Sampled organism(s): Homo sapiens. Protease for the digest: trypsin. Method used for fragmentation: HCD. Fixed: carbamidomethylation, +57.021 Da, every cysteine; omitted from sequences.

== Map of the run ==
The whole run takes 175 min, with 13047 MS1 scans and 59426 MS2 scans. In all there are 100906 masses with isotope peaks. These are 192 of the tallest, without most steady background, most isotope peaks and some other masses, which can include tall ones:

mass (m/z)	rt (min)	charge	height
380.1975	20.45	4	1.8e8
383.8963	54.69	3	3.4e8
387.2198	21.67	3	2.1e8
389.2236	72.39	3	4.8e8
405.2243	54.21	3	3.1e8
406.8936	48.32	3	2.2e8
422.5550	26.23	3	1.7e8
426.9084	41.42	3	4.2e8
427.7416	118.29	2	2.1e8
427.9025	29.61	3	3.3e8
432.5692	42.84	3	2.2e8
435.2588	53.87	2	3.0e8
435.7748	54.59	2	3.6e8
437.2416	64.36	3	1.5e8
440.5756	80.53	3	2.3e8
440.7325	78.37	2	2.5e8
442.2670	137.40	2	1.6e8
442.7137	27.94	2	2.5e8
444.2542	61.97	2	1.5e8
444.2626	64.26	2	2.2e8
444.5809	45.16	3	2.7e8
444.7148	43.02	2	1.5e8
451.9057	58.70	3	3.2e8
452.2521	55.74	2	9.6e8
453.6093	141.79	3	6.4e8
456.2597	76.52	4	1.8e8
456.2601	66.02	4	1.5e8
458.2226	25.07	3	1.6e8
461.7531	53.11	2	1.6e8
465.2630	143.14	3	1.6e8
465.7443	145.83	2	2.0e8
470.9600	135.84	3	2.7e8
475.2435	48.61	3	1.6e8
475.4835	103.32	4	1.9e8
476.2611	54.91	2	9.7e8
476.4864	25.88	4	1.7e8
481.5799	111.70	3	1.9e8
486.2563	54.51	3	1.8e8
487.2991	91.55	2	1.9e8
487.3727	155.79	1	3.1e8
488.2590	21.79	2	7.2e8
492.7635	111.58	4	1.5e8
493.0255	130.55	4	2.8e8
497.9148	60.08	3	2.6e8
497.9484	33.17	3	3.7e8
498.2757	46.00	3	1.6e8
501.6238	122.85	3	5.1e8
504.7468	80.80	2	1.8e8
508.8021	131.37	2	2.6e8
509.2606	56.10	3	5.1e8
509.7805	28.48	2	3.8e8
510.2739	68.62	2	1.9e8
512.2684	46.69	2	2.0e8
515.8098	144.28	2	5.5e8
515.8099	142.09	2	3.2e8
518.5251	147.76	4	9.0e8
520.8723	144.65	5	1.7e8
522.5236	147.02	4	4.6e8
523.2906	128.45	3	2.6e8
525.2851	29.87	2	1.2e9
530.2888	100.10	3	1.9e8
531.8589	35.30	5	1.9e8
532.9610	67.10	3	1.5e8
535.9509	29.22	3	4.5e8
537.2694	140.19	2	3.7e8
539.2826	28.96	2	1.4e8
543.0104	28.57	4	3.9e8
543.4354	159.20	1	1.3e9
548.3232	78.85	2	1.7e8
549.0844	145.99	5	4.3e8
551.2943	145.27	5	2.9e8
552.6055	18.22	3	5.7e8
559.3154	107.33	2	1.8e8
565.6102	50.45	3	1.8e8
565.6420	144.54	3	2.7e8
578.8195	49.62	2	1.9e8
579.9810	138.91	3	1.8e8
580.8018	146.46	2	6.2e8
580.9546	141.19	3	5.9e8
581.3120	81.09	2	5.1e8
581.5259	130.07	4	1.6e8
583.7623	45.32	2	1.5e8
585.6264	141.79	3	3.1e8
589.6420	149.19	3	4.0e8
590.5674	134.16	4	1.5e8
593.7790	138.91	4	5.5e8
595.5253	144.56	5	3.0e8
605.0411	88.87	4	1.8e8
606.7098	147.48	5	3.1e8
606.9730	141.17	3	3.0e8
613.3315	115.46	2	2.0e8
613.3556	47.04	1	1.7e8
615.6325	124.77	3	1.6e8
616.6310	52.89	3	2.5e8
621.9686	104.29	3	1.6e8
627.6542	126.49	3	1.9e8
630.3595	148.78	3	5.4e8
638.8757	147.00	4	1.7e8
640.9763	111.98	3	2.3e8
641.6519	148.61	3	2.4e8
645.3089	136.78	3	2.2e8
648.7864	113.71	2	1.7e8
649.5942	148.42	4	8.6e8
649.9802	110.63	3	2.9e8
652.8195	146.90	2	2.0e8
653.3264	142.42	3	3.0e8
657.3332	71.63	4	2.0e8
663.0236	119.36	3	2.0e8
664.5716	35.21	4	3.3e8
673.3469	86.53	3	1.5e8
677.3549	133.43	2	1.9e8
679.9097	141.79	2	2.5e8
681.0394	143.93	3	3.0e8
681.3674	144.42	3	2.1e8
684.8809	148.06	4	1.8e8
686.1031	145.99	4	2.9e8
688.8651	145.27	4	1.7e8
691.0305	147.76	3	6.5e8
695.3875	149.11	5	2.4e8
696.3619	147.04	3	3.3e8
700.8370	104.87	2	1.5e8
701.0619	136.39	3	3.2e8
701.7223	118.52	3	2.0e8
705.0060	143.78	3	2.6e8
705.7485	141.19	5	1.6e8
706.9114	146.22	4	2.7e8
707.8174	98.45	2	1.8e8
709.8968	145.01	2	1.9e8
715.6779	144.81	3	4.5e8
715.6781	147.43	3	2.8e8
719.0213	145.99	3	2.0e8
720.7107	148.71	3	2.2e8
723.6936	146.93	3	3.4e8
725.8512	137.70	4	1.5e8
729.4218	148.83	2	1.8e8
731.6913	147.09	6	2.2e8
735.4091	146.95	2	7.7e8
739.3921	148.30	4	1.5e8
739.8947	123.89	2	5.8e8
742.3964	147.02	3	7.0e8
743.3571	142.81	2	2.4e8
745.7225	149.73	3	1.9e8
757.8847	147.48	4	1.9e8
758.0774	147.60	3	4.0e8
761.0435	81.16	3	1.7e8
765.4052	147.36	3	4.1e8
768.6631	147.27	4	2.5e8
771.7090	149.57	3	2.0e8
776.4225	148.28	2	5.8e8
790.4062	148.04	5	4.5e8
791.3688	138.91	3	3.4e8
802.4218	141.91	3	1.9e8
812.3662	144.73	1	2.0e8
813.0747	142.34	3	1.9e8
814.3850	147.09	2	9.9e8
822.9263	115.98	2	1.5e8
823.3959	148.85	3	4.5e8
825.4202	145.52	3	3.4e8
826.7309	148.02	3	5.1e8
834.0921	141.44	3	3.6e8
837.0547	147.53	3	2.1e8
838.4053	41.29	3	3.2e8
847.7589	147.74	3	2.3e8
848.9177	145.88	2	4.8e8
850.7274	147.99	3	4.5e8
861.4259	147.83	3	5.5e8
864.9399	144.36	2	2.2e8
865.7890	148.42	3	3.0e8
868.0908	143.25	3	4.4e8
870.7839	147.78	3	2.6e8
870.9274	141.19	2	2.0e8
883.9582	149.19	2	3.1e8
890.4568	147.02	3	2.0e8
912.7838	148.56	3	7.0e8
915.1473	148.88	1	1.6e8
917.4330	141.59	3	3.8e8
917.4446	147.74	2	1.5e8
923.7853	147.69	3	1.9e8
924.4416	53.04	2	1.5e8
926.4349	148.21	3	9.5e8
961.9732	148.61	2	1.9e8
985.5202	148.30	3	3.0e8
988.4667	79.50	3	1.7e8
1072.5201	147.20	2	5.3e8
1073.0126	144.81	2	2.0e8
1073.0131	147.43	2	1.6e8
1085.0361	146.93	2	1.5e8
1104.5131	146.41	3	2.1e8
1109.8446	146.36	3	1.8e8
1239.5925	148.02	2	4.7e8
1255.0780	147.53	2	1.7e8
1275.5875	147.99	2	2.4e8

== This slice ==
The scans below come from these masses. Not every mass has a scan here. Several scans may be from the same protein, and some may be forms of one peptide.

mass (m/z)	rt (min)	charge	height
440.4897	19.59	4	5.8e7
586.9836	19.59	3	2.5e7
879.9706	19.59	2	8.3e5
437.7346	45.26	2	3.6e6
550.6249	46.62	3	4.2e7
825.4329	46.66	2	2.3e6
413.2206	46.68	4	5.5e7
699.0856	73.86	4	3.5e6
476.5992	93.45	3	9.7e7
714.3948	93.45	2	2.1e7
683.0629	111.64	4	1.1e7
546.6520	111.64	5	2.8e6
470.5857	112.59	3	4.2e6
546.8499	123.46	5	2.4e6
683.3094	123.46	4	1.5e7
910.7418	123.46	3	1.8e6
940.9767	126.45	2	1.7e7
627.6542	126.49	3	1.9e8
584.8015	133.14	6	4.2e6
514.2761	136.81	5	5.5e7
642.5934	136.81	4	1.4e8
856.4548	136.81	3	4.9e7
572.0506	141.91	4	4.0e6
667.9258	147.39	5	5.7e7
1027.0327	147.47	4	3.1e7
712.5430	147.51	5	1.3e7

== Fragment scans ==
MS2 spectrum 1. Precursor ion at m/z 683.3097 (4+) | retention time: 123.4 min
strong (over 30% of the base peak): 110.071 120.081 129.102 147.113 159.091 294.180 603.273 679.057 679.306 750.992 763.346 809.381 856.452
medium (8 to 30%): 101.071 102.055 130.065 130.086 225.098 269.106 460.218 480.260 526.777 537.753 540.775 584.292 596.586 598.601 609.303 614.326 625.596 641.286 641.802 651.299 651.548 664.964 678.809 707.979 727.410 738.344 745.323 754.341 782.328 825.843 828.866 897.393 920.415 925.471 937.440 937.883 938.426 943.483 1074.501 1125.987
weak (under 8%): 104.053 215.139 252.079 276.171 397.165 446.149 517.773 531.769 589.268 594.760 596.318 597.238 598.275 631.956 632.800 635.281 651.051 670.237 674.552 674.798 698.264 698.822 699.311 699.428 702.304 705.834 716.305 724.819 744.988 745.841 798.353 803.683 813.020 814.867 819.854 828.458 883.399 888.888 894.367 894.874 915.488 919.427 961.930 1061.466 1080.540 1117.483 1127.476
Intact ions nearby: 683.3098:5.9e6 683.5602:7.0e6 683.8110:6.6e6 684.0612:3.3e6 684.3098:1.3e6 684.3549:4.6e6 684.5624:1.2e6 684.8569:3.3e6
Rank 1: EIRSQLESHSDQN[Deamidated]MHQAEEWFK, probability 98%
Protein: Neurofilament medium polypeptide (NEFM, P07197)
Peak assignments:
101.071: Imm-Q
102.055: a1
104.053: Imm-M
110.071: Imm-H
120.081: Imm-F
129.102: y1-H2O
130.086: y1-NH3
147.113: y1
159.091: Imm-W
215.139: a2
225.098: int SH
269.106: int MH
276.171: y2-H2O
294.180: y2
397.165: int MHQ
446.149: int SDQN[Deamidated]
460.218: y7-H2O^2
480.260: y3
531.769: b9-H2O^2
537.753: y8^2
540.775: b9^2
584.292: b10^2
594.760: y9-NH3^2
596.318: b5-H2O
596.586: y14^3
598.601: b15^3
603.273: y9^2
609.303: y4
614.326: b5
625.596: y15^3
632.800: b11-H2O^2
641.286: b16^3
641.802: b11^2
651.051: y21^4
651.299: y21^4 13C
651.548: y21^4 13C2
664.964: b17^3
678.809: parent-H2O^4
679.057: parent-NH3^4
679.306: parent-NH3^4 13C
705.834: b12^2
707.979: b18^3
716.305: y11-NH3^2
724.819: y11^2
727.410: b6
738.344: y5
750.992: b19^3
754.341: b13-H2O^2
763.346: b13^2
782.328: y12^2
809.381: y6
813.020: b20^3
819.854: b14-H2O^2
825.843: y13^2
828.458: a7
828.866: b14^2
856.452: b7
888.888: b15-NH3^2
894.367: y14^2
894.874: y14^2 13C
897.393: b15^2
915.488: a8
919.427: y7-H2O
920.415: y7-NH3
925.471: b8-H2O
937.440: y7
937.883: y15^2
943.483: b8
1061.466: b18^2
1074.501: y8
1080.540: b9
1117.483: b19-NH3^2
1125.987: b19^2

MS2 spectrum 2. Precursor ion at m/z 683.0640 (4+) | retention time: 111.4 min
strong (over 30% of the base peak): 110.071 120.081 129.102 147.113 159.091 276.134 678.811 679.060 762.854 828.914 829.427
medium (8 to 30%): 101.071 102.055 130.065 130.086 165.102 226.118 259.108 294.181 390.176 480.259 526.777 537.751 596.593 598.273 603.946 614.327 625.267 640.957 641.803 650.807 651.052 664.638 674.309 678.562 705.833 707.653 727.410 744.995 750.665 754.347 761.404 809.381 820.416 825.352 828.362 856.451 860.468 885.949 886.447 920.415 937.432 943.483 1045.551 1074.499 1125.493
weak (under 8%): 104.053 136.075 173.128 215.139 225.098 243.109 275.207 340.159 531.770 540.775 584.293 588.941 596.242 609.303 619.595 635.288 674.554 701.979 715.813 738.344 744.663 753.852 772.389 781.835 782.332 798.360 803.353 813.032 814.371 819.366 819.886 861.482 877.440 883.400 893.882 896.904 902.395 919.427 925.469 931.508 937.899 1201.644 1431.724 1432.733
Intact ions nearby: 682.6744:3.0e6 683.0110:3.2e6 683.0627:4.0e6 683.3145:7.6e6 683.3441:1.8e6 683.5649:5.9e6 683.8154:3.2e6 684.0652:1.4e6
Against scan 1, the neutral mass is about 0.98 Da lighter. Shared peaks include that scan's y2, y3, y4, y5, y6, y7, y8 and y8^2. Moved by the same mass, divided by the ion's charge: that scan's b13^2 to 762.854, b15^2 to 896.904, b15^3 to 598.273, b16^3 to 640.957, b17^3 to 664.638.
Rank 1: EIRSQLESHSDQNMHQAEEWFK, probability 99%
Protein: Neurofilament medium polypeptide (NEFM, P07197)
Peak assignments:
101.071: Imm-Q
102.055: a1
104.053: Imm-M
110.071: Imm-H
120.081: Imm-F
129.102: y1-H2O
130.086: y1-NH3
147.113: y1
159.091: Imm-W
215.139: a2
225.098: int SH
243.109: int QN
294.181: y2
480.259: y3
531.770: b9-H2O^2
537.751: y8^2
540.775: b9^2
584.293: b10^2
598.273: b15^3
609.303: y4
614.327: b5
625.267: y15^3
640.957: b16^3
641.803: b11^2
650.807: y21^4
651.052: y21^4 13C
664.638: b17^3
678.562: parent-H2O^4
678.811: parent-NH3^4
679.060: parent-NH3^4 13C
705.833: b12^2
707.653: b18^3
715.813: y11-NH3^2
727.410: b6
738.344: y5
750.665: b19^3
753.852: b13-H2O^2
754.347: b13-NH3^2
762.854: b13^2
781.835: y12^2
782.332: y12^2 13C
809.381: y6
819.366: b14-H2O^2
825.352: y13^2
856.451: b7
893.882: y14^2
896.904: b15^2
919.427: y7-H2O
920.415: y7-NH3
925.469: b8-H2O
937.432: y7
943.483: b8
1074.499: y8
1125.493: b19^2
Further peaks fit a co-eluting peptide: FQNPQTEGVNAVEDEIKK (3+), giving y2 275.207, b2 276.134, b3 390.176, y6 761.404, y7 860.468, b8 902.395, y8 931.508, y9 1045.551, y11 1201.644, y13 1431.724

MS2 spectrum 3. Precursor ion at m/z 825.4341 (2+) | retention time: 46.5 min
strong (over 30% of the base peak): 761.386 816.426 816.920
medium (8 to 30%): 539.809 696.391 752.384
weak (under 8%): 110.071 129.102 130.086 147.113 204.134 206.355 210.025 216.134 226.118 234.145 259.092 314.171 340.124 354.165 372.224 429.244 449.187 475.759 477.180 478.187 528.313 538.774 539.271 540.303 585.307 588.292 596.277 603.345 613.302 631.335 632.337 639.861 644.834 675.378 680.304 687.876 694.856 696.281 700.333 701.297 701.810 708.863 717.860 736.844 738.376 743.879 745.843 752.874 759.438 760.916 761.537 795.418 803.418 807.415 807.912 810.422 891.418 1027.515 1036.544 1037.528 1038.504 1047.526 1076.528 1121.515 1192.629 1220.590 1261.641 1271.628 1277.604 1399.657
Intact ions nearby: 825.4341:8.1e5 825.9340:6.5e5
Rank 1: EEIAEYRRQLQSK, probability 99%
Protein: Neurofilament medium polypeptide (NEFM, P07197)
Peak assignments:
129.102: y1-H2O
130.086: y1-NH3
147.113: y1
216.134: y2-H2O
234.145: y2
259.092: b2
314.171: int EIA
354.165: b3-H2O
539.809: y8^2
588.292: b9^2
603.345: y5
631.335: y10-NH3^2
644.834: b10^2
687.876: y11-NH3^2
696.391: y11^2
708.863: b11^2
752.384: b12^2
759.438: y6
760.916: y12^2
816.426: parent-H2O^2
816.920: parent-NH3^2
891.418: b7
1047.526: b8
1271.628: b10-NH3

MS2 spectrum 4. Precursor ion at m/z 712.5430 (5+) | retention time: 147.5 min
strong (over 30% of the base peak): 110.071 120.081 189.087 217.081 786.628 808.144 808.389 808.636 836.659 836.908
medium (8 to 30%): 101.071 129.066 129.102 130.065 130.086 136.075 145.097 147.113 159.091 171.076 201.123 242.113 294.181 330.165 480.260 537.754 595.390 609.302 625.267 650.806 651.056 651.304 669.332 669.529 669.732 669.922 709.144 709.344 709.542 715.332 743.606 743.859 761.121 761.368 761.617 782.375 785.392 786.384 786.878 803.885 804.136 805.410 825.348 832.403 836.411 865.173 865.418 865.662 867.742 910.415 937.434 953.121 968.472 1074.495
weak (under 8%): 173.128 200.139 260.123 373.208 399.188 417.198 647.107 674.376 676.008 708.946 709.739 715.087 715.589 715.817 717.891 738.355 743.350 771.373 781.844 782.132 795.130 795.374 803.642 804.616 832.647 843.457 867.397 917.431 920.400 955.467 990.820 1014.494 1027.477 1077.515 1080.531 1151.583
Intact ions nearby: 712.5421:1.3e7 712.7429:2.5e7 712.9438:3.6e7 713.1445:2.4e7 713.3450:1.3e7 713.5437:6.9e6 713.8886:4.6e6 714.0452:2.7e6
Against scan 2, the neutral mass is about 829.45 Da heavier. Recurring here: scan 2's y4, y5, y7, y8, y8^2, y12^2, y13^2 and y15^3. Moved by the same mass, divided by the ion's charge: that scan's b16^3 to 917.431 (b24^3 here).
Rank 1: TDISTALKEIRSQLESHSDQNMHQAEEWFK, probability 99%
Protein: Neurofilament medium polypeptide (NEFM, P07197)
Peak assignments:
101.071: Imm-Q
110.071: Imm-H
120.081: Imm-F
129.102: y1-H2O
130.086: y1-NH3
147.113: y1
159.091: Imm-W
189.087: a2
217.081: b2
242.113: int STA-H2O
260.123: int STA
294.181: y2
330.165: b3
373.208: int ISTA
399.188: b4-H2O
417.198: b4
480.260: y3
537.754: y8^2
609.302: y4
625.267: y15^3
669.332: y28^5
669.529: y28^5 13C
669.732: y28^5 13C2
708.946: parent-H2O^5
709.144: parent-NH3^5
709.344: parent-NH3^5 13C
709.542: parent-NH3^5 13C2
709.739: parent-NH3^5 13C3
715.817: y11-NH3^2
738.355: y5
781.844: y12^2
785.392: b21^3
825.348: y13^2
843.457: b15^2
867.397: y21^3
910.415: y22^3
917.431: b24^3
920.400: y7-NH3
937.434: y7
953.121: y23^3
990.820: y24^3
1014.494: y25^3
1074.495: y8

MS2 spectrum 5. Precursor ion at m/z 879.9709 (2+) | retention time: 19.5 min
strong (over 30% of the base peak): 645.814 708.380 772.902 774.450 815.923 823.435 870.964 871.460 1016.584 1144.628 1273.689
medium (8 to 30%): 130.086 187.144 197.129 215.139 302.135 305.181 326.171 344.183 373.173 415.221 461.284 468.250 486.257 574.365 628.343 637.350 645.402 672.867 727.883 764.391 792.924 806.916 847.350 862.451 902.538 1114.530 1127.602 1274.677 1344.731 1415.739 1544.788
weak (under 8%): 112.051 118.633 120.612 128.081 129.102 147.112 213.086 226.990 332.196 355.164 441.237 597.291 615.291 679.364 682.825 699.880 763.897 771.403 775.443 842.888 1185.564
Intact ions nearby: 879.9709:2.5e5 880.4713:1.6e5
Rank 1: LTEAAEQNKEAIRSAK, probability 99%
Protein: Neurofilament medium polypeptide (NEFM, P07197)
Peak assignments:
129.102: y1-H2O
130.086: y1-NH3
147.112: y1
187.144: a2
197.129: b2-H2O
215.139: b2
302.135: int TEA
305.181: y3
326.171: b3-H2O
344.183: b3
373.173: int TEAA
415.221: b4
461.284: y4
468.250: b5-H2O
486.257: b5
574.365: y5
597.291: b6-H2O
615.291: b6
628.343: y11-H2O^2
637.350: y11^2
645.402: y6
672.867: y12^2
699.880: y13-NH3^2
708.380: y13^2
727.883: b13^2
763.897: y14-H2O^2
764.391: y14-NH3^2
771.403: b14^2
772.902: y14^2
774.450: y7
806.916: b15^2
823.435: y15^2
870.964: parent-H2O^2
871.460: parent-NH3^2
902.538: y8
1016.584: y9
1114.530: b10
1127.602: y10-NH3
1144.628: y10
1185.564: b11
1273.689: y11
1344.731: y12
1415.739: y13
1544.788: y14

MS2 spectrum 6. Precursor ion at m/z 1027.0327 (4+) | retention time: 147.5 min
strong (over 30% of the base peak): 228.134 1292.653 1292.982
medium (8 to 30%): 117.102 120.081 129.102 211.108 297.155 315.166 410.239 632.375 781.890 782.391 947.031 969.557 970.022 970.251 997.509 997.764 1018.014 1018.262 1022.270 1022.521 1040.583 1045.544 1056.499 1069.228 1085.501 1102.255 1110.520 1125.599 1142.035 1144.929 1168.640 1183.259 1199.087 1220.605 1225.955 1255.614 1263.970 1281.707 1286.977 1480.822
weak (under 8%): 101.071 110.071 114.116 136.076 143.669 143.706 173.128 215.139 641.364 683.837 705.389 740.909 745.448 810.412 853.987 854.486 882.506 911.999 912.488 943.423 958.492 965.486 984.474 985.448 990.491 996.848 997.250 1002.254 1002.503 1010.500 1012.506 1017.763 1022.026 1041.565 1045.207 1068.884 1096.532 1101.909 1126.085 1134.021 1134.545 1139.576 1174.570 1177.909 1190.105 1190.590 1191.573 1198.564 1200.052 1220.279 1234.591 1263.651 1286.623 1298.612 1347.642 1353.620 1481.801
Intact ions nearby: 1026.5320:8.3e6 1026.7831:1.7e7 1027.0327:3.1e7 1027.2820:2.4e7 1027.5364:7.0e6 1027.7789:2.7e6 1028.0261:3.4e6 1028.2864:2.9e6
Rank 1: VQSLQDEVAFLRSNHEEEVADLLAQIQASHITVERK isolated at M+2, probability 95%
Protein: Neurofilament medium polypeptide (NEFM, P07197)
Peak assignments:
101.071: Imm-Q
110.071: Imm-H
120.081: Imm-F
129.102: y1-H2O
211.108: b2-NH3
215.139: int IT
228.134: b2
297.155: b3-H2O
315.166: b3
410.239: b4-H2O
632.375: y5
641.364: y11^2
705.389: y12^2
740.909: y13^2
745.448: y6
853.987: y15^2
854.486: y15^2 13C
882.506: y7
947.031: y17^2
958.492: y25^3
969.557: y8
1022.026: parent-H2O^4
1022.270: parent-NH3^4
1022.521: parent-NH3^4 13C
1040.583: y9
1045.207: y27^3
1045.544: b28^3
1056.499: b18^2
1068.884: y28^3
1069.228: y28^3 13C
1101.909: y29^3
1125.599: y20^2
1144.929: y30^3
1168.640: y10
1183.259: y31^3
1190.105: y21^2
1199.087: b21^2
1225.955: y32^3
1255.614: b22^2
1263.651: y33^3
1281.707: y11
1292.653: y34^3
1292.982: y34^3 13C
1347.642: b24^2
1480.822: y13

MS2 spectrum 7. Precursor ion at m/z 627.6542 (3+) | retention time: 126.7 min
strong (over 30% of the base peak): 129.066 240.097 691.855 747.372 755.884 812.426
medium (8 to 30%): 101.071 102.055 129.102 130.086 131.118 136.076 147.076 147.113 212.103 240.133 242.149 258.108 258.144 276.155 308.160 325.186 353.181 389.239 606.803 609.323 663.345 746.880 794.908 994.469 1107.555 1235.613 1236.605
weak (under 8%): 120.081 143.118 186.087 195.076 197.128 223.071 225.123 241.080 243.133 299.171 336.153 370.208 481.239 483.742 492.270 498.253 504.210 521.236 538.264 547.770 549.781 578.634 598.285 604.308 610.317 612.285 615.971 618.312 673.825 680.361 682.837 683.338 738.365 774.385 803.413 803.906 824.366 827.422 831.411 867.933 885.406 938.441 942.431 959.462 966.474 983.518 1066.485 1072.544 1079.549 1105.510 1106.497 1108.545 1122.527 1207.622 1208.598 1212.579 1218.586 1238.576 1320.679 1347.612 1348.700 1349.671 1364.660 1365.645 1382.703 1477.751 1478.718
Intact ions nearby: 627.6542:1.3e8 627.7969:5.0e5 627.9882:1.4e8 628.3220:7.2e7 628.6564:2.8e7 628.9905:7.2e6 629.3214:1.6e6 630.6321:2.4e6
Rank 1: EQLQGLNDRFAGYIEK, probability 99%
Protein: Neurofilament medium polypeptide (NEFM, P07197)
Peak assignments:
101.071: Imm-Q
102.055: a1
120.081: Imm-F
129.066: int AG
129.102: y1-H2O
130.086: y1-NH3
136.076: Imm-Y
147.113: y1
186.087: int QG
225.123: int IE-H2O
240.097: b2-H2O
241.080: b2-NH3
242.149: int QL
243.133: int IE
258.108: b2
258.144: y2-H2O
276.155: y2
299.171: int LQG
353.181: b3-H2O
370.208: int QLQ
389.239: y3
481.239: b4-H2O
492.270: y8^2
538.264: b5-H2O
549.781: y9^2
598.285: y10-NH3^2
606.803: y10^2
609.323: y5
663.345: y11^2
680.361: y6
683.338: y12-NH3^2
691.855: y12^2
746.880: y13-H2O^2
747.372: y13-NH3^2
755.884: y13^2
803.906: y14-NH3^2
812.426: y14^2
827.422: y7
1382.703: y12

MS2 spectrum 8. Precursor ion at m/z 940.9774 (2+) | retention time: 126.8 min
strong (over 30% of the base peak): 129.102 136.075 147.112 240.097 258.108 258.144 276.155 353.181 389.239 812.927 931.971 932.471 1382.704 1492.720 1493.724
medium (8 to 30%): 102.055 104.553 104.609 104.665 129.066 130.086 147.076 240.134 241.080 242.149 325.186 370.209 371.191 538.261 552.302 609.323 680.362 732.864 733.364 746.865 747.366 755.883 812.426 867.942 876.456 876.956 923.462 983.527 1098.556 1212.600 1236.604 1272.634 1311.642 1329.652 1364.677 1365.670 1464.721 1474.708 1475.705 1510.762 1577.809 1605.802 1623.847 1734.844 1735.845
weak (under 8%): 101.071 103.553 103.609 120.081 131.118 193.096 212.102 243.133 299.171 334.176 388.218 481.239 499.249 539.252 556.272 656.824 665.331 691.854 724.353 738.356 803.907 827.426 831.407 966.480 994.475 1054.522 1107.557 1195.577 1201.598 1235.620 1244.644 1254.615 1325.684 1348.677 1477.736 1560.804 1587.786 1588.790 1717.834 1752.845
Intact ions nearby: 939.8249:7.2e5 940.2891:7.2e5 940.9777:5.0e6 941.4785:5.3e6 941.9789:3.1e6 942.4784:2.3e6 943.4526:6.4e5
Same neutral mass as scan 7, at another charge and at about the same time. The peaks in common include that scan's y3, y5, y6, y7, y12, y12^2, y13^2 and y14^2.
Rank 1: EQLQGLNDRFAGYIEK, probability 99%
Protein: Neurofilament medium polypeptide (NEFM, P07197)
Peak assignments:
101.071: Imm-Q
102.055: a1
120.081: Imm-F
129.066: int AG
129.102: y1-H2O
130.086: y1-NH3
136.075: Imm-Y
147.112: y1
240.097: b2-H2O
241.080: b2-NH3
242.149: int QL
243.133: int IE
258.108: b2
258.144: y2-H2O
276.155: y2
299.171: int LQG
334.176: int GYI
353.181: b3-H2O
370.209: int QLQ
371.191: b3
389.239: y3
481.239: b4-H2O
499.249: b4
538.261: b5-H2O
552.302: y4
556.272: b5
609.323: y5
665.331: b12^2
680.362: y6
691.854: y12^2
746.865: b13^2
747.366: y13-NH3^2
755.883: y13^2
803.907: y14-NH3^2
812.426: y14^2
812.927: y14^2 13C
827.426: y7
876.456: y15^2
876.956: y15^2 13C
931.971: parent-H2O^2
932.471: parent-NH3^2
983.527: y8
1054.522: b9
1098.556: y9
1195.577: y10-NH3
1201.598: b10
1212.600: y10
1244.644: a11
1254.615: b11-H2O
1272.634: b11
1311.642: b12-H2O
1325.684: y11
1329.652: b12
1365.670: y12-NH3
1382.704: y12
1464.721: a13
1474.708: b13-H2O
1475.705: b13-H2O 13C
1492.720: b13
1493.724: y13-NH3
1510.762: y13
1577.809: a14
1587.786: b14-H2O
1588.790: b14-H2O 13C
1605.802: b14
1623.847: y14
1734.844: b15
1735.845: b15 13C

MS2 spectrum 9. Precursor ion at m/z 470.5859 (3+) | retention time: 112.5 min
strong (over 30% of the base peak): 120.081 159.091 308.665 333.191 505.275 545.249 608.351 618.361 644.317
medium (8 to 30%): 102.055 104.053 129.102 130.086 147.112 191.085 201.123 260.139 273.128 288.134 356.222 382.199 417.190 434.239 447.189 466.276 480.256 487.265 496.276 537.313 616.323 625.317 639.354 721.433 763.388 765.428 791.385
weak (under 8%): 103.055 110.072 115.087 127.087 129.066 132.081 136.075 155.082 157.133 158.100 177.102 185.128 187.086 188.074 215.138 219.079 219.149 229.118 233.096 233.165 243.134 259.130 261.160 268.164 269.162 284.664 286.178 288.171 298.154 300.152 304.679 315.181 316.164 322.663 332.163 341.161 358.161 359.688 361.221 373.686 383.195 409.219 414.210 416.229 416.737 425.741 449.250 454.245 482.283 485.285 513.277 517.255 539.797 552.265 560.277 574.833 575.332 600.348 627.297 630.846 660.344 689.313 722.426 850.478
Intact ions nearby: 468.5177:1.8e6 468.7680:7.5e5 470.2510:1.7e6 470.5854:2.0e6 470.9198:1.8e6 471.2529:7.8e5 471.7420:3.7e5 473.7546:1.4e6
Rank 1: M[Oxidation]ALDIEIAAYRK, probability 99%
Protein: Neurofilament medium polypeptide (NEFM, P07197) (or a close relative)
Peak assignments:
102.055: Imm-E
104.053: Imm-M
129.102: y1-H2O
130.086: y1-NH3
136.075: Imm-Y
147.112: y1
155.082: b2-CH4SO
191.085: a2
219.079: b2
268.164: b3-CH4SO
269.162: y4^2
300.152: int ALD
304.679: y5^2
332.163: b3
358.161: int DIE
361.221: y6^2
416.737: y7-H2O^2
425.741: y7^2
447.189: b4
449.250: y3-NH3
466.276: y3
482.283: y8^2
496.276: b5-CH4SO
537.313: y4
539.797: y9^2
560.277: b5
608.351: y5
625.317: b6-CH4SO
689.313: b6
721.433: y6
850.478: y7
Further peaks fit a co-eluting peptide: MERQVFLATWK (3+), giving y2 333.191, b3 417.190, y3 434.239, y4 505.275, b4 545.249, y5 618.361, b5 644.317, y6 765.428, b6 791.385

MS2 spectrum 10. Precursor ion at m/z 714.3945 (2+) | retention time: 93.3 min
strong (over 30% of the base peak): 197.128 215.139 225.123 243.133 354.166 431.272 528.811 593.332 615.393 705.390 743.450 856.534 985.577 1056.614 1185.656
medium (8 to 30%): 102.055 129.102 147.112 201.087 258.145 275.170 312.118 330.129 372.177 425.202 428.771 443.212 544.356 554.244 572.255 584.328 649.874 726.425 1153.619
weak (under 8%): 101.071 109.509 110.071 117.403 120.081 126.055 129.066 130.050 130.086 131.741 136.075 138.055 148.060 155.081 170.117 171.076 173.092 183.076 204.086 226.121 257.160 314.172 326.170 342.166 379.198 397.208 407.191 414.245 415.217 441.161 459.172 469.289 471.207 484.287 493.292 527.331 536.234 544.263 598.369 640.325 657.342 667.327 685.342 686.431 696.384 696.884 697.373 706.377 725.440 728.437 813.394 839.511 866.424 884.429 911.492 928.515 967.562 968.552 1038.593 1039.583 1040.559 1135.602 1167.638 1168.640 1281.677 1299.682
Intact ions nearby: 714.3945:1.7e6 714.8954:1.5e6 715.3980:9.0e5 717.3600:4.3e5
Rank 1: EIEAEIQALRQK, probability 99%
Protein: Neurofilament medium polypeptide (NEFM, P07197)
Peak assignments:
101.071: Imm-Q
102.055: a1
129.102: y1-H2O
130.086: y1-NH3
147.112: y1
173.092: int EA-CO
183.076: int EA-H2O
201.087: int EA
215.139: a2
225.123: b2-H2O
243.133: b2
257.160: y2-H2O
258.145: y2-NH3
275.170: y2
312.118: int EAE-H2O
314.172: int IEA
330.129: int EAE
354.166: b3-H2O
372.177: b3
414.245: y3-NH3
415.217: a4
425.202: b4-H2O
428.771: y7^2
431.272: y3
443.212: b4
469.289: int QALR
484.287: y8-H2O^2
493.292: y8^2
527.331: y4-NH3
528.811: y9^2
544.263: a5
544.356: y4
554.244: b5-H2O
572.255: b5
584.328: y10-H2O^2
593.332: y10^2
598.369: y5-NH3
615.393: y5
649.874: y11^2
657.342: a6
667.327: b6-H2O
685.342: b6
705.390: parent-H2O^2
726.425: y6-NH3
743.450: y6
813.394: b7
839.511: y7-NH3
856.534: y7
866.424: b8-H2O
884.429: b8
967.562: y8-H2O
968.552: y8-NH3
985.577: y8
1039.583: y9-NH3
1056.614: y9
1135.602: b10-H2O
1153.619: b10
1167.638: y10-H2O
1168.640: y10-NH3
1185.656: y10
1281.677: b11

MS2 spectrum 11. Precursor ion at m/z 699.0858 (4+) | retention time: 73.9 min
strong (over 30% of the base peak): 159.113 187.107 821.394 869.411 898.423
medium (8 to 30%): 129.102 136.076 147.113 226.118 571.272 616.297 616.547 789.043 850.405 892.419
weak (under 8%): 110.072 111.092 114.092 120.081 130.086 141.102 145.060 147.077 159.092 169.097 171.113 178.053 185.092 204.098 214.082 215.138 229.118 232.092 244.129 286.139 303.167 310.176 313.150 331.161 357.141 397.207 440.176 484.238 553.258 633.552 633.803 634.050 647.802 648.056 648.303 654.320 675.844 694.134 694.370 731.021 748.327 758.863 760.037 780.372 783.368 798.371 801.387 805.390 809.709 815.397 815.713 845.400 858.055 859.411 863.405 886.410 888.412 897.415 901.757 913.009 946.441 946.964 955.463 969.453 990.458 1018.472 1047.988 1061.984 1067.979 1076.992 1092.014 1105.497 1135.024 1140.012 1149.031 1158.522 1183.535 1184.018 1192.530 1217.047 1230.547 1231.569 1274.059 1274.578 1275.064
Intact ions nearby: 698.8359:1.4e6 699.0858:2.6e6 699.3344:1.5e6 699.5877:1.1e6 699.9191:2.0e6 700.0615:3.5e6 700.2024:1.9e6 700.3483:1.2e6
Rank 1: VSGSPSSGFRSQSWSRGSPSTVSSSYK isolated at M+1, probability 98%
Protein: Neurofilament medium polypeptide (NEFM, P07197)
Peak assignments:
120.081: Imm-F
129.102: y1-H2O
130.086: y1-NH3
136.076: Imm-Y
145.060: int SG
147.077: y2-NH3^2
147.113: y1
159.092: Imm-W
159.113: a2
169.097: b2-H2O
185.092: int SP
187.107: b2
214.082: int SGS-H2O
226.118: b3-H2O
232.092: int SGS
244.129: b3
286.139: y5^2
303.167: a4
310.176: y2
313.150: b4-H2O
331.161: b4
397.207: y3
484.238: y4
553.258: y5-H2O
571.272: y5
731.021: y20^3
760.037: y21^3
789.043: y22^3
821.394: y23^3
850.405: y24^3
863.405: y16-H2O^2
869.411: y25^3
898.423: y26^3
955.463: y9

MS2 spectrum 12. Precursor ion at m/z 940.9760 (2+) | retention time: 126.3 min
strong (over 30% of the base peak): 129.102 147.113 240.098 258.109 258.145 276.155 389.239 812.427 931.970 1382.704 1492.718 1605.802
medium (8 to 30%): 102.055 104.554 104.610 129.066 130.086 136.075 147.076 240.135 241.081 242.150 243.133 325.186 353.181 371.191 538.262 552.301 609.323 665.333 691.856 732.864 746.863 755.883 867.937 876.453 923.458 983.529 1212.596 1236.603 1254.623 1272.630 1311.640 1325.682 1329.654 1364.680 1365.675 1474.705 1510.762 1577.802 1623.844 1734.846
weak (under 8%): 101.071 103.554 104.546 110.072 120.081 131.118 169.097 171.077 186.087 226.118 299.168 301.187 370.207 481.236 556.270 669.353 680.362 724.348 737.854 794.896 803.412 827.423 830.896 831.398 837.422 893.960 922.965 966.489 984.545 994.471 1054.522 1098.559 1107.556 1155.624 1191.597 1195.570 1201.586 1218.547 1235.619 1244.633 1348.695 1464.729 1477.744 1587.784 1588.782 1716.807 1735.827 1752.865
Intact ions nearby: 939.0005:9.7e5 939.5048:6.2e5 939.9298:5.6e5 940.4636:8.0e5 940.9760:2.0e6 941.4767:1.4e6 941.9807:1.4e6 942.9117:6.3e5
The same precursor as scan 8. Recurring here: that scan's y11, y12, y12^2, y13, y13^2, y14, y14^2 and y15^2.
Rank 1: EQLQGLNDRFAGYIEK, probability 99%
Protein: Neurofilament medium polypeptide (NEFM, P07197)
Peak assignments:
101.071: Imm-Q
102.055: a1
120.081: Imm-F
129.066: int AG
129.102: y1-H2O
130.086: y1-NH3
136.075: Imm-Y
147.113: y1
186.087: int QG
240.098: b2-H2O
241.081: b2-NH3
242.150: int QL
243.133: int IE
258.109: b2
258.145: y2-H2O
276.155: y2
353.181: b3-H2O
370.207: int QLQ
371.191: b3
389.239: y3
481.236: b4-H2O
538.262: b5-H2O
552.301: y4
556.270: b5
609.323: y5
665.333: b12^2
669.353: b6
680.362: y6
691.856: y12^2
737.854: b13-H2O^2
746.863: b13^2
755.883: y13^2
794.896: b14-NH3^2
803.412: b14^2
812.427: y14^2
827.423: y7
876.453: y15^2
931.970: parent-H2O^2
983.529: y8
1054.522: b9
1098.559: y9
1195.570: y10-NH3
1201.586: b10
1212.596: y10
1244.633: a11
1254.623: b11-H2O
1272.630: b11
1311.640: b12-H2O
1325.682: y11
1329.654: b12
1364.680: y12-H2O
1365.675: y12-NH3
1382.704: y12
1464.729: a13
1474.705: b13-H2O
1492.718: b13
1510.762: y13
1577.802: a14
1587.784: b14-H2O
1588.782: b14-NH3
1605.802: b14
1623.844: y14
1734.846: b15

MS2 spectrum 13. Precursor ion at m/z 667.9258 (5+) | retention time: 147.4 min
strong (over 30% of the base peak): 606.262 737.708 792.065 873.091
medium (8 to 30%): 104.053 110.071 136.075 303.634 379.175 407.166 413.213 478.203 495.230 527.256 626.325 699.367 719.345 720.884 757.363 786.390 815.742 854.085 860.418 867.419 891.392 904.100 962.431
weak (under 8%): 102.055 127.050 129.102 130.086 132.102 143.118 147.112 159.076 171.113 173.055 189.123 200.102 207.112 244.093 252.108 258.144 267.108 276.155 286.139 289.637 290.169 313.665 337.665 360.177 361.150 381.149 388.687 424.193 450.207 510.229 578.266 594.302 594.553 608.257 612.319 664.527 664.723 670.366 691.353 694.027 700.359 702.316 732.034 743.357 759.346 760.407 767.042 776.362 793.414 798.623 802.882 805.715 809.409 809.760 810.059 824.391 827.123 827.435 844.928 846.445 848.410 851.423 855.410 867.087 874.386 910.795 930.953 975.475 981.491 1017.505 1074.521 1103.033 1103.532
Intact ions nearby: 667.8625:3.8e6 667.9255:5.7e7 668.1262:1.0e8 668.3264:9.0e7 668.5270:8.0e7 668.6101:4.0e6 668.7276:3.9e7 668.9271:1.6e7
Rank 1: [Gln->pyro-Glu]-QASHAQLGDAYDQEIRELRATLEMVNHEK, probability 99%
Protein: Neurofilament medium polypeptide (NEFM, P07197)
Peak assignments:
102.055: Imm-E
104.053: Imm-M
110.071: Imm-H
129.102: y1-H2O
130.086: y1-NH3
136.075: Imm-Y
143.118: int LG-CO
147.112: y1
159.076: int AS
171.113: int LG
173.055: int GD
200.102: int AQ
207.112: y3^2
244.093: int DQ
252.108: int NH
258.144: y2-H2O
267.108: int HE
276.155: y2
286.139: int LGD
303.634: b6^2
313.665: y5^2
360.177: b7^2
381.149: int NHE
388.687: b8^2
407.166: b4
413.213: y3
424.193: int SHAQ
450.207: a5
478.203: b5
510.229: y4-NH3
527.256: y4
578.266: a6
606.262: b6
626.325: y5
691.353: a7
699.367: y17^3
702.316: b7-NH3
719.345: b7
720.884: y12^2
737.708: y18^3
757.363: y6
759.346: b8-NH3
776.362: b8
792.065: y19^3
815.742: y20^3
854.085: y21^3
860.418: b23^3
873.091: y22^3
891.392: b9
904.100: b24^3
910.795: y23^3
962.431: b10

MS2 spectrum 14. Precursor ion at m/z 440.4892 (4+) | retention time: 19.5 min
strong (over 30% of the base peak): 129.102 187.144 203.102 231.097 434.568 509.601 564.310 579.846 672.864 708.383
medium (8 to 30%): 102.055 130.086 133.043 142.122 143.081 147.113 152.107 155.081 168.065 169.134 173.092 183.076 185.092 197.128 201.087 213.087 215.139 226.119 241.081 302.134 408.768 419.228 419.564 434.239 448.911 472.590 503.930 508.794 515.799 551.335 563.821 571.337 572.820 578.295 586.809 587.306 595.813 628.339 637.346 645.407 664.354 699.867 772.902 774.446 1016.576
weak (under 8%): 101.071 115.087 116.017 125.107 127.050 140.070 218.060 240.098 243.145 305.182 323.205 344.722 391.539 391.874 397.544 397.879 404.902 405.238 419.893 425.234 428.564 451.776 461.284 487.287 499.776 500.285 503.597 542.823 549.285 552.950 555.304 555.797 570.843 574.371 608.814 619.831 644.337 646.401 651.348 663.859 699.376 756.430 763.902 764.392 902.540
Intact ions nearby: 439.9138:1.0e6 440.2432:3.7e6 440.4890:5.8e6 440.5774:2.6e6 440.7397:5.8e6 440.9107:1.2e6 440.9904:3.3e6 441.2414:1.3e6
Same neutral mass as scan 5, at another charge and at about the same time. Recurring here: that scan's y6, y7, y8, y9, y11^2, y12^2, y13^2 and y14^2.
Rank 1: LTEAAEQNKEAIRSAK, probability 99%
Protein: Neurofilament medium polypeptide (NEFM, P07197)
Peak assignments:
101.071: Imm-Q
102.055: Imm-E
115.087: int AA-CO
129.102: y1-H2O
130.086: y1-NH3
143.081: int AA
147.113: y1
173.092: int EA-CO
183.076: int EA-H2O
187.144: a2
197.128: b2-H2O
201.087: int EA
203.102: int TE-CO
213.087: int TE-H2O
215.139: b2
231.097: int TE
243.145: int NK
302.134: int TEA
305.182: y3
323.205: y6^2
425.234: y11^3
448.911: y12^3
451.776: y8^2
461.284: y4
472.590: y13^3
500.285: y9-NH3^2
508.794: y9^2
549.285: y15^3
563.821: y10-H2O^2
564.310: y10-NH3^2
572.820: y10^2
574.371: y5
628.339: y11-H2O^2
637.346: y11^2
645.407: y6
663.859: y12-H2O^2
664.354: y12-NH3^2
672.864: y12^2
699.376: y13-H2O^2
699.867: y13-NH3^2
708.383: y13^2
756.430: y7-H2O
763.902: y14-H2O^2
764.392: y14-NH3^2
772.902: y14^2
774.446: y7
902.540: y8
1016.576: y9

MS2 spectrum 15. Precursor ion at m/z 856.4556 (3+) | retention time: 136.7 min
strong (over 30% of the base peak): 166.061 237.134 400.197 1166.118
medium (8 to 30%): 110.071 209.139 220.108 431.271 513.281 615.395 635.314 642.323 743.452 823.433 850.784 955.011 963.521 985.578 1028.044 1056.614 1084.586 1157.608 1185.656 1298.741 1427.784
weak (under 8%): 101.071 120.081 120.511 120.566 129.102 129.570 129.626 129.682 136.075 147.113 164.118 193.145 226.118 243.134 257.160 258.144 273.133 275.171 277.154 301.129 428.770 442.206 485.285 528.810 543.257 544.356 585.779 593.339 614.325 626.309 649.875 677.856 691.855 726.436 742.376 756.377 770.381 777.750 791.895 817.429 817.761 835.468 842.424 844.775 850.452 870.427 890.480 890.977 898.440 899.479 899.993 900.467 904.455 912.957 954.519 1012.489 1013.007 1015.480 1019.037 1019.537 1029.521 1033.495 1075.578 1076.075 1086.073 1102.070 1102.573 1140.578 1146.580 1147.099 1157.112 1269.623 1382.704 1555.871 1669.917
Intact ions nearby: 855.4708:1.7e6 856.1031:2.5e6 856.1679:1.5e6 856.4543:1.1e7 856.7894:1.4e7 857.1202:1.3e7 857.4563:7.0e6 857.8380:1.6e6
Compared with scan 10, this peptide measures about 1139.57 Da heavier. Shared peaks include scan 10's y5, y6, y7^2, y8, y9, y9^2, y10 and y11^2. Shifted by that mass: that scan's b2 to 1382.704 (b11 here).
Rank 1: VHYLEQQNKEIEAEIQALRQK, probability 99%
Protein: Neurofilament medium polypeptide (NEFM, P07197)
Peak assignments:
101.071: Imm-Q
110.071: Imm-H
129.102: y1-H2O
136.075: Imm-Y
147.113: y1
209.139: a2
237.134: b2
243.134: int LE
257.160: y2-H2O
258.144: y2-NH3
273.133: int HY-CO
275.171: y2
277.154: int YL
301.129: int HY
400.197: b3
428.770: y7^2
431.271: y3
485.285: a4
513.281: b4
528.810: y9^2
543.257: int HYLE
544.356: y4
614.325: a5
615.395: y5
626.309: b10-H2O^2
635.314: b10^2
642.323: b5
649.875: y11^2
691.855: b11^2
743.452: y6
756.377: b12^2
770.381: b6
777.750: y19^3
791.895: b13^2
823.433: y20^3
835.468: y14^2
850.452: parent-H2O^3
850.784: parent-NH3^3
890.480: y15-H2O^2
890.977: y15-NH3^2
898.440: b7
912.957: b15^2
954.519: y16-H2O^2
955.011: y16-NH3^2
963.521: y16^2
985.578: y8
1012.489: b8
1019.037: y17-H2O^2
1019.537: y17-NH3^2
1028.044: y17^2
1056.614: y9
1075.578: y18-H2O^2
1076.075: y18-NH3^2
1084.586: y18^2
1140.578: b9
1147.099: b19^2
1157.112: y19-H2O^2
1157.608: y19-NH3^2
1166.118: y19^2
1185.656: y10
1269.623: b10
1298.741: y11
1382.704: b11
1427.784: y12
1555.871: y13
1669.917: y14

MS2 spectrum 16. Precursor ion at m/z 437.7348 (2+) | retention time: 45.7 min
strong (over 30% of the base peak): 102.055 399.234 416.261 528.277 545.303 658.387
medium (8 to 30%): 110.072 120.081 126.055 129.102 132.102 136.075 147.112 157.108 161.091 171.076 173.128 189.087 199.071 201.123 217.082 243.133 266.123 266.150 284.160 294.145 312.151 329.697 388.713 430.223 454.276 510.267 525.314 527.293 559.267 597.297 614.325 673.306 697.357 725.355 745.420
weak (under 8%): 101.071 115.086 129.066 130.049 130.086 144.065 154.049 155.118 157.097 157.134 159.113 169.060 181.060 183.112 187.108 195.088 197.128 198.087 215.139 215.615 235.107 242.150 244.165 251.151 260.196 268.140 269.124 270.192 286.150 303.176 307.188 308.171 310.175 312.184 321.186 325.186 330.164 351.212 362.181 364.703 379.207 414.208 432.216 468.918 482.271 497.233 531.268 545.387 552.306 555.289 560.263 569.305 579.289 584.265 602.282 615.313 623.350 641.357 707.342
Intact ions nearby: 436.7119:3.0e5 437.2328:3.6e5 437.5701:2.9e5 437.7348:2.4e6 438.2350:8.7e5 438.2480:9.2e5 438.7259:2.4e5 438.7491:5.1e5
Rank 1: ESLERQL, probability 50%; or ESLERQI, probability 50%
Protein: Neurofilament medium polypeptide (NEFM, P07197) (or a close relative)
Peak assignments (first sequence):
101.071: Imm-Q
102.055: a1
132.102: y1
173.128: int SL-CO
183.112: int SL-H2O
189.087: a2
199.071: b2-H2O
201.123: int SL
217.082: b2
242.150: y2-H2O
243.133: y2-NH3
268.140: int ER-H2O
286.150: int ER
321.186: y5-NH3^2
329.697: y5^2
330.164: b3
364.703: y6-NH3^2
399.234: y3-NH3
414.208: int ERQ
416.261: y3
527.293: y4-H2O
528.277: y4-NH3
545.303: y4
597.297: b5-H2O
615.313: b5
641.357: y5-NH3
658.387: y5
725.355: b6-H2O
745.420: y6

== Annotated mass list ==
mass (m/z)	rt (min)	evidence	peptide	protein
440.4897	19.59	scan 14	LTEAAEQNKEAIRSAK	NEFM
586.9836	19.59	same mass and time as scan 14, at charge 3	LTEAAEQNKEAIRSAK	NEFM
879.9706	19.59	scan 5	LTEAAEQNKEAIRSAK	NEFM
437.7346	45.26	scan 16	ESLERQL (I or L uncertain)	NEFM (or a close relative)
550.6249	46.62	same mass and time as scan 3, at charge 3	EEIAEYRRQLQSK	NEFM
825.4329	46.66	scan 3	EEIAEYRRQLQSK	NEFM
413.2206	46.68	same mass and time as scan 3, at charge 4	EEIAEYRRQLQSK	NEFM
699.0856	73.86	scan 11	VSGSPSSGFRSQSWSRGSPSTVSSSYK isolated at M+1	NEFM
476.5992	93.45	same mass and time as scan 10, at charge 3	EIEAEIQALRQK	NEFM
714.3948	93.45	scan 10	EIEAEIQALRQK	NEFM
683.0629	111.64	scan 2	EIRSQLESHSDQNMHQAEEWFK	NEFM
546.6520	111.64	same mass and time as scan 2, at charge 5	EIRSQLESHSDQNMHQAEEWFK	NEFM
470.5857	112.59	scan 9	M[Oxidation]ALDIEIAAYRK	NEFM (or a close relative)
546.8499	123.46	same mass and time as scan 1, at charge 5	EIRSQLESHSDQN[Deamidated]MHQAEEWFK	NEFM
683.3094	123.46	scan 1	EIRSQLESHSDQN[Deamidated]MHQAEEWFK	NEFM
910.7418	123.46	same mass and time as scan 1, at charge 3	EIRSQLESHSDQN[Deamidated]MHQAEEWFK	NEFM
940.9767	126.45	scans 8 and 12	EQLQGLNDRFAGYIEK	NEFM
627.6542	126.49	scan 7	EQLQGLNDRFAGYIEK	NEFM
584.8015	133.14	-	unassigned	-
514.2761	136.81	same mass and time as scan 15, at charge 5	VHYLEQQNKEIEAEIQALRQK	NEFM
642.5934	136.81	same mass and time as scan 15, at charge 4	VHYLEQQNKEIEAEIQALRQK	NEFM
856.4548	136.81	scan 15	VHYLEQQNKEIEAEIQALRQK	NEFM
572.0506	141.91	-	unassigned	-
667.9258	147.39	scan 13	[Gln->pyro-Glu]-QASHAQLGDAYDQEIRELRATLEMVNHEK	NEFM
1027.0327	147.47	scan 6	VQSLQDEVAFLRSNHEEEVADLLAQIQASHITVERK isolated at M+2	NEFM
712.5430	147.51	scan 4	TDISTALKEIRSQLESHSDQNMHQAEEWFK	NEFM

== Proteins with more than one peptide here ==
- Scans 1, 2, 3, 4, 5, 6, 7, 8, 9, 10, 11, 12, 13, 14, 15 and 16: 12 peptides of Neurofilament medium polypeptide (NEFM, P07197). These scans cover residues 27-53, 103-168, 224-259, 264-293, 299-327, 339-345 and 392-403 of its 916 residues. 2 of the peptides could also come from a close relative.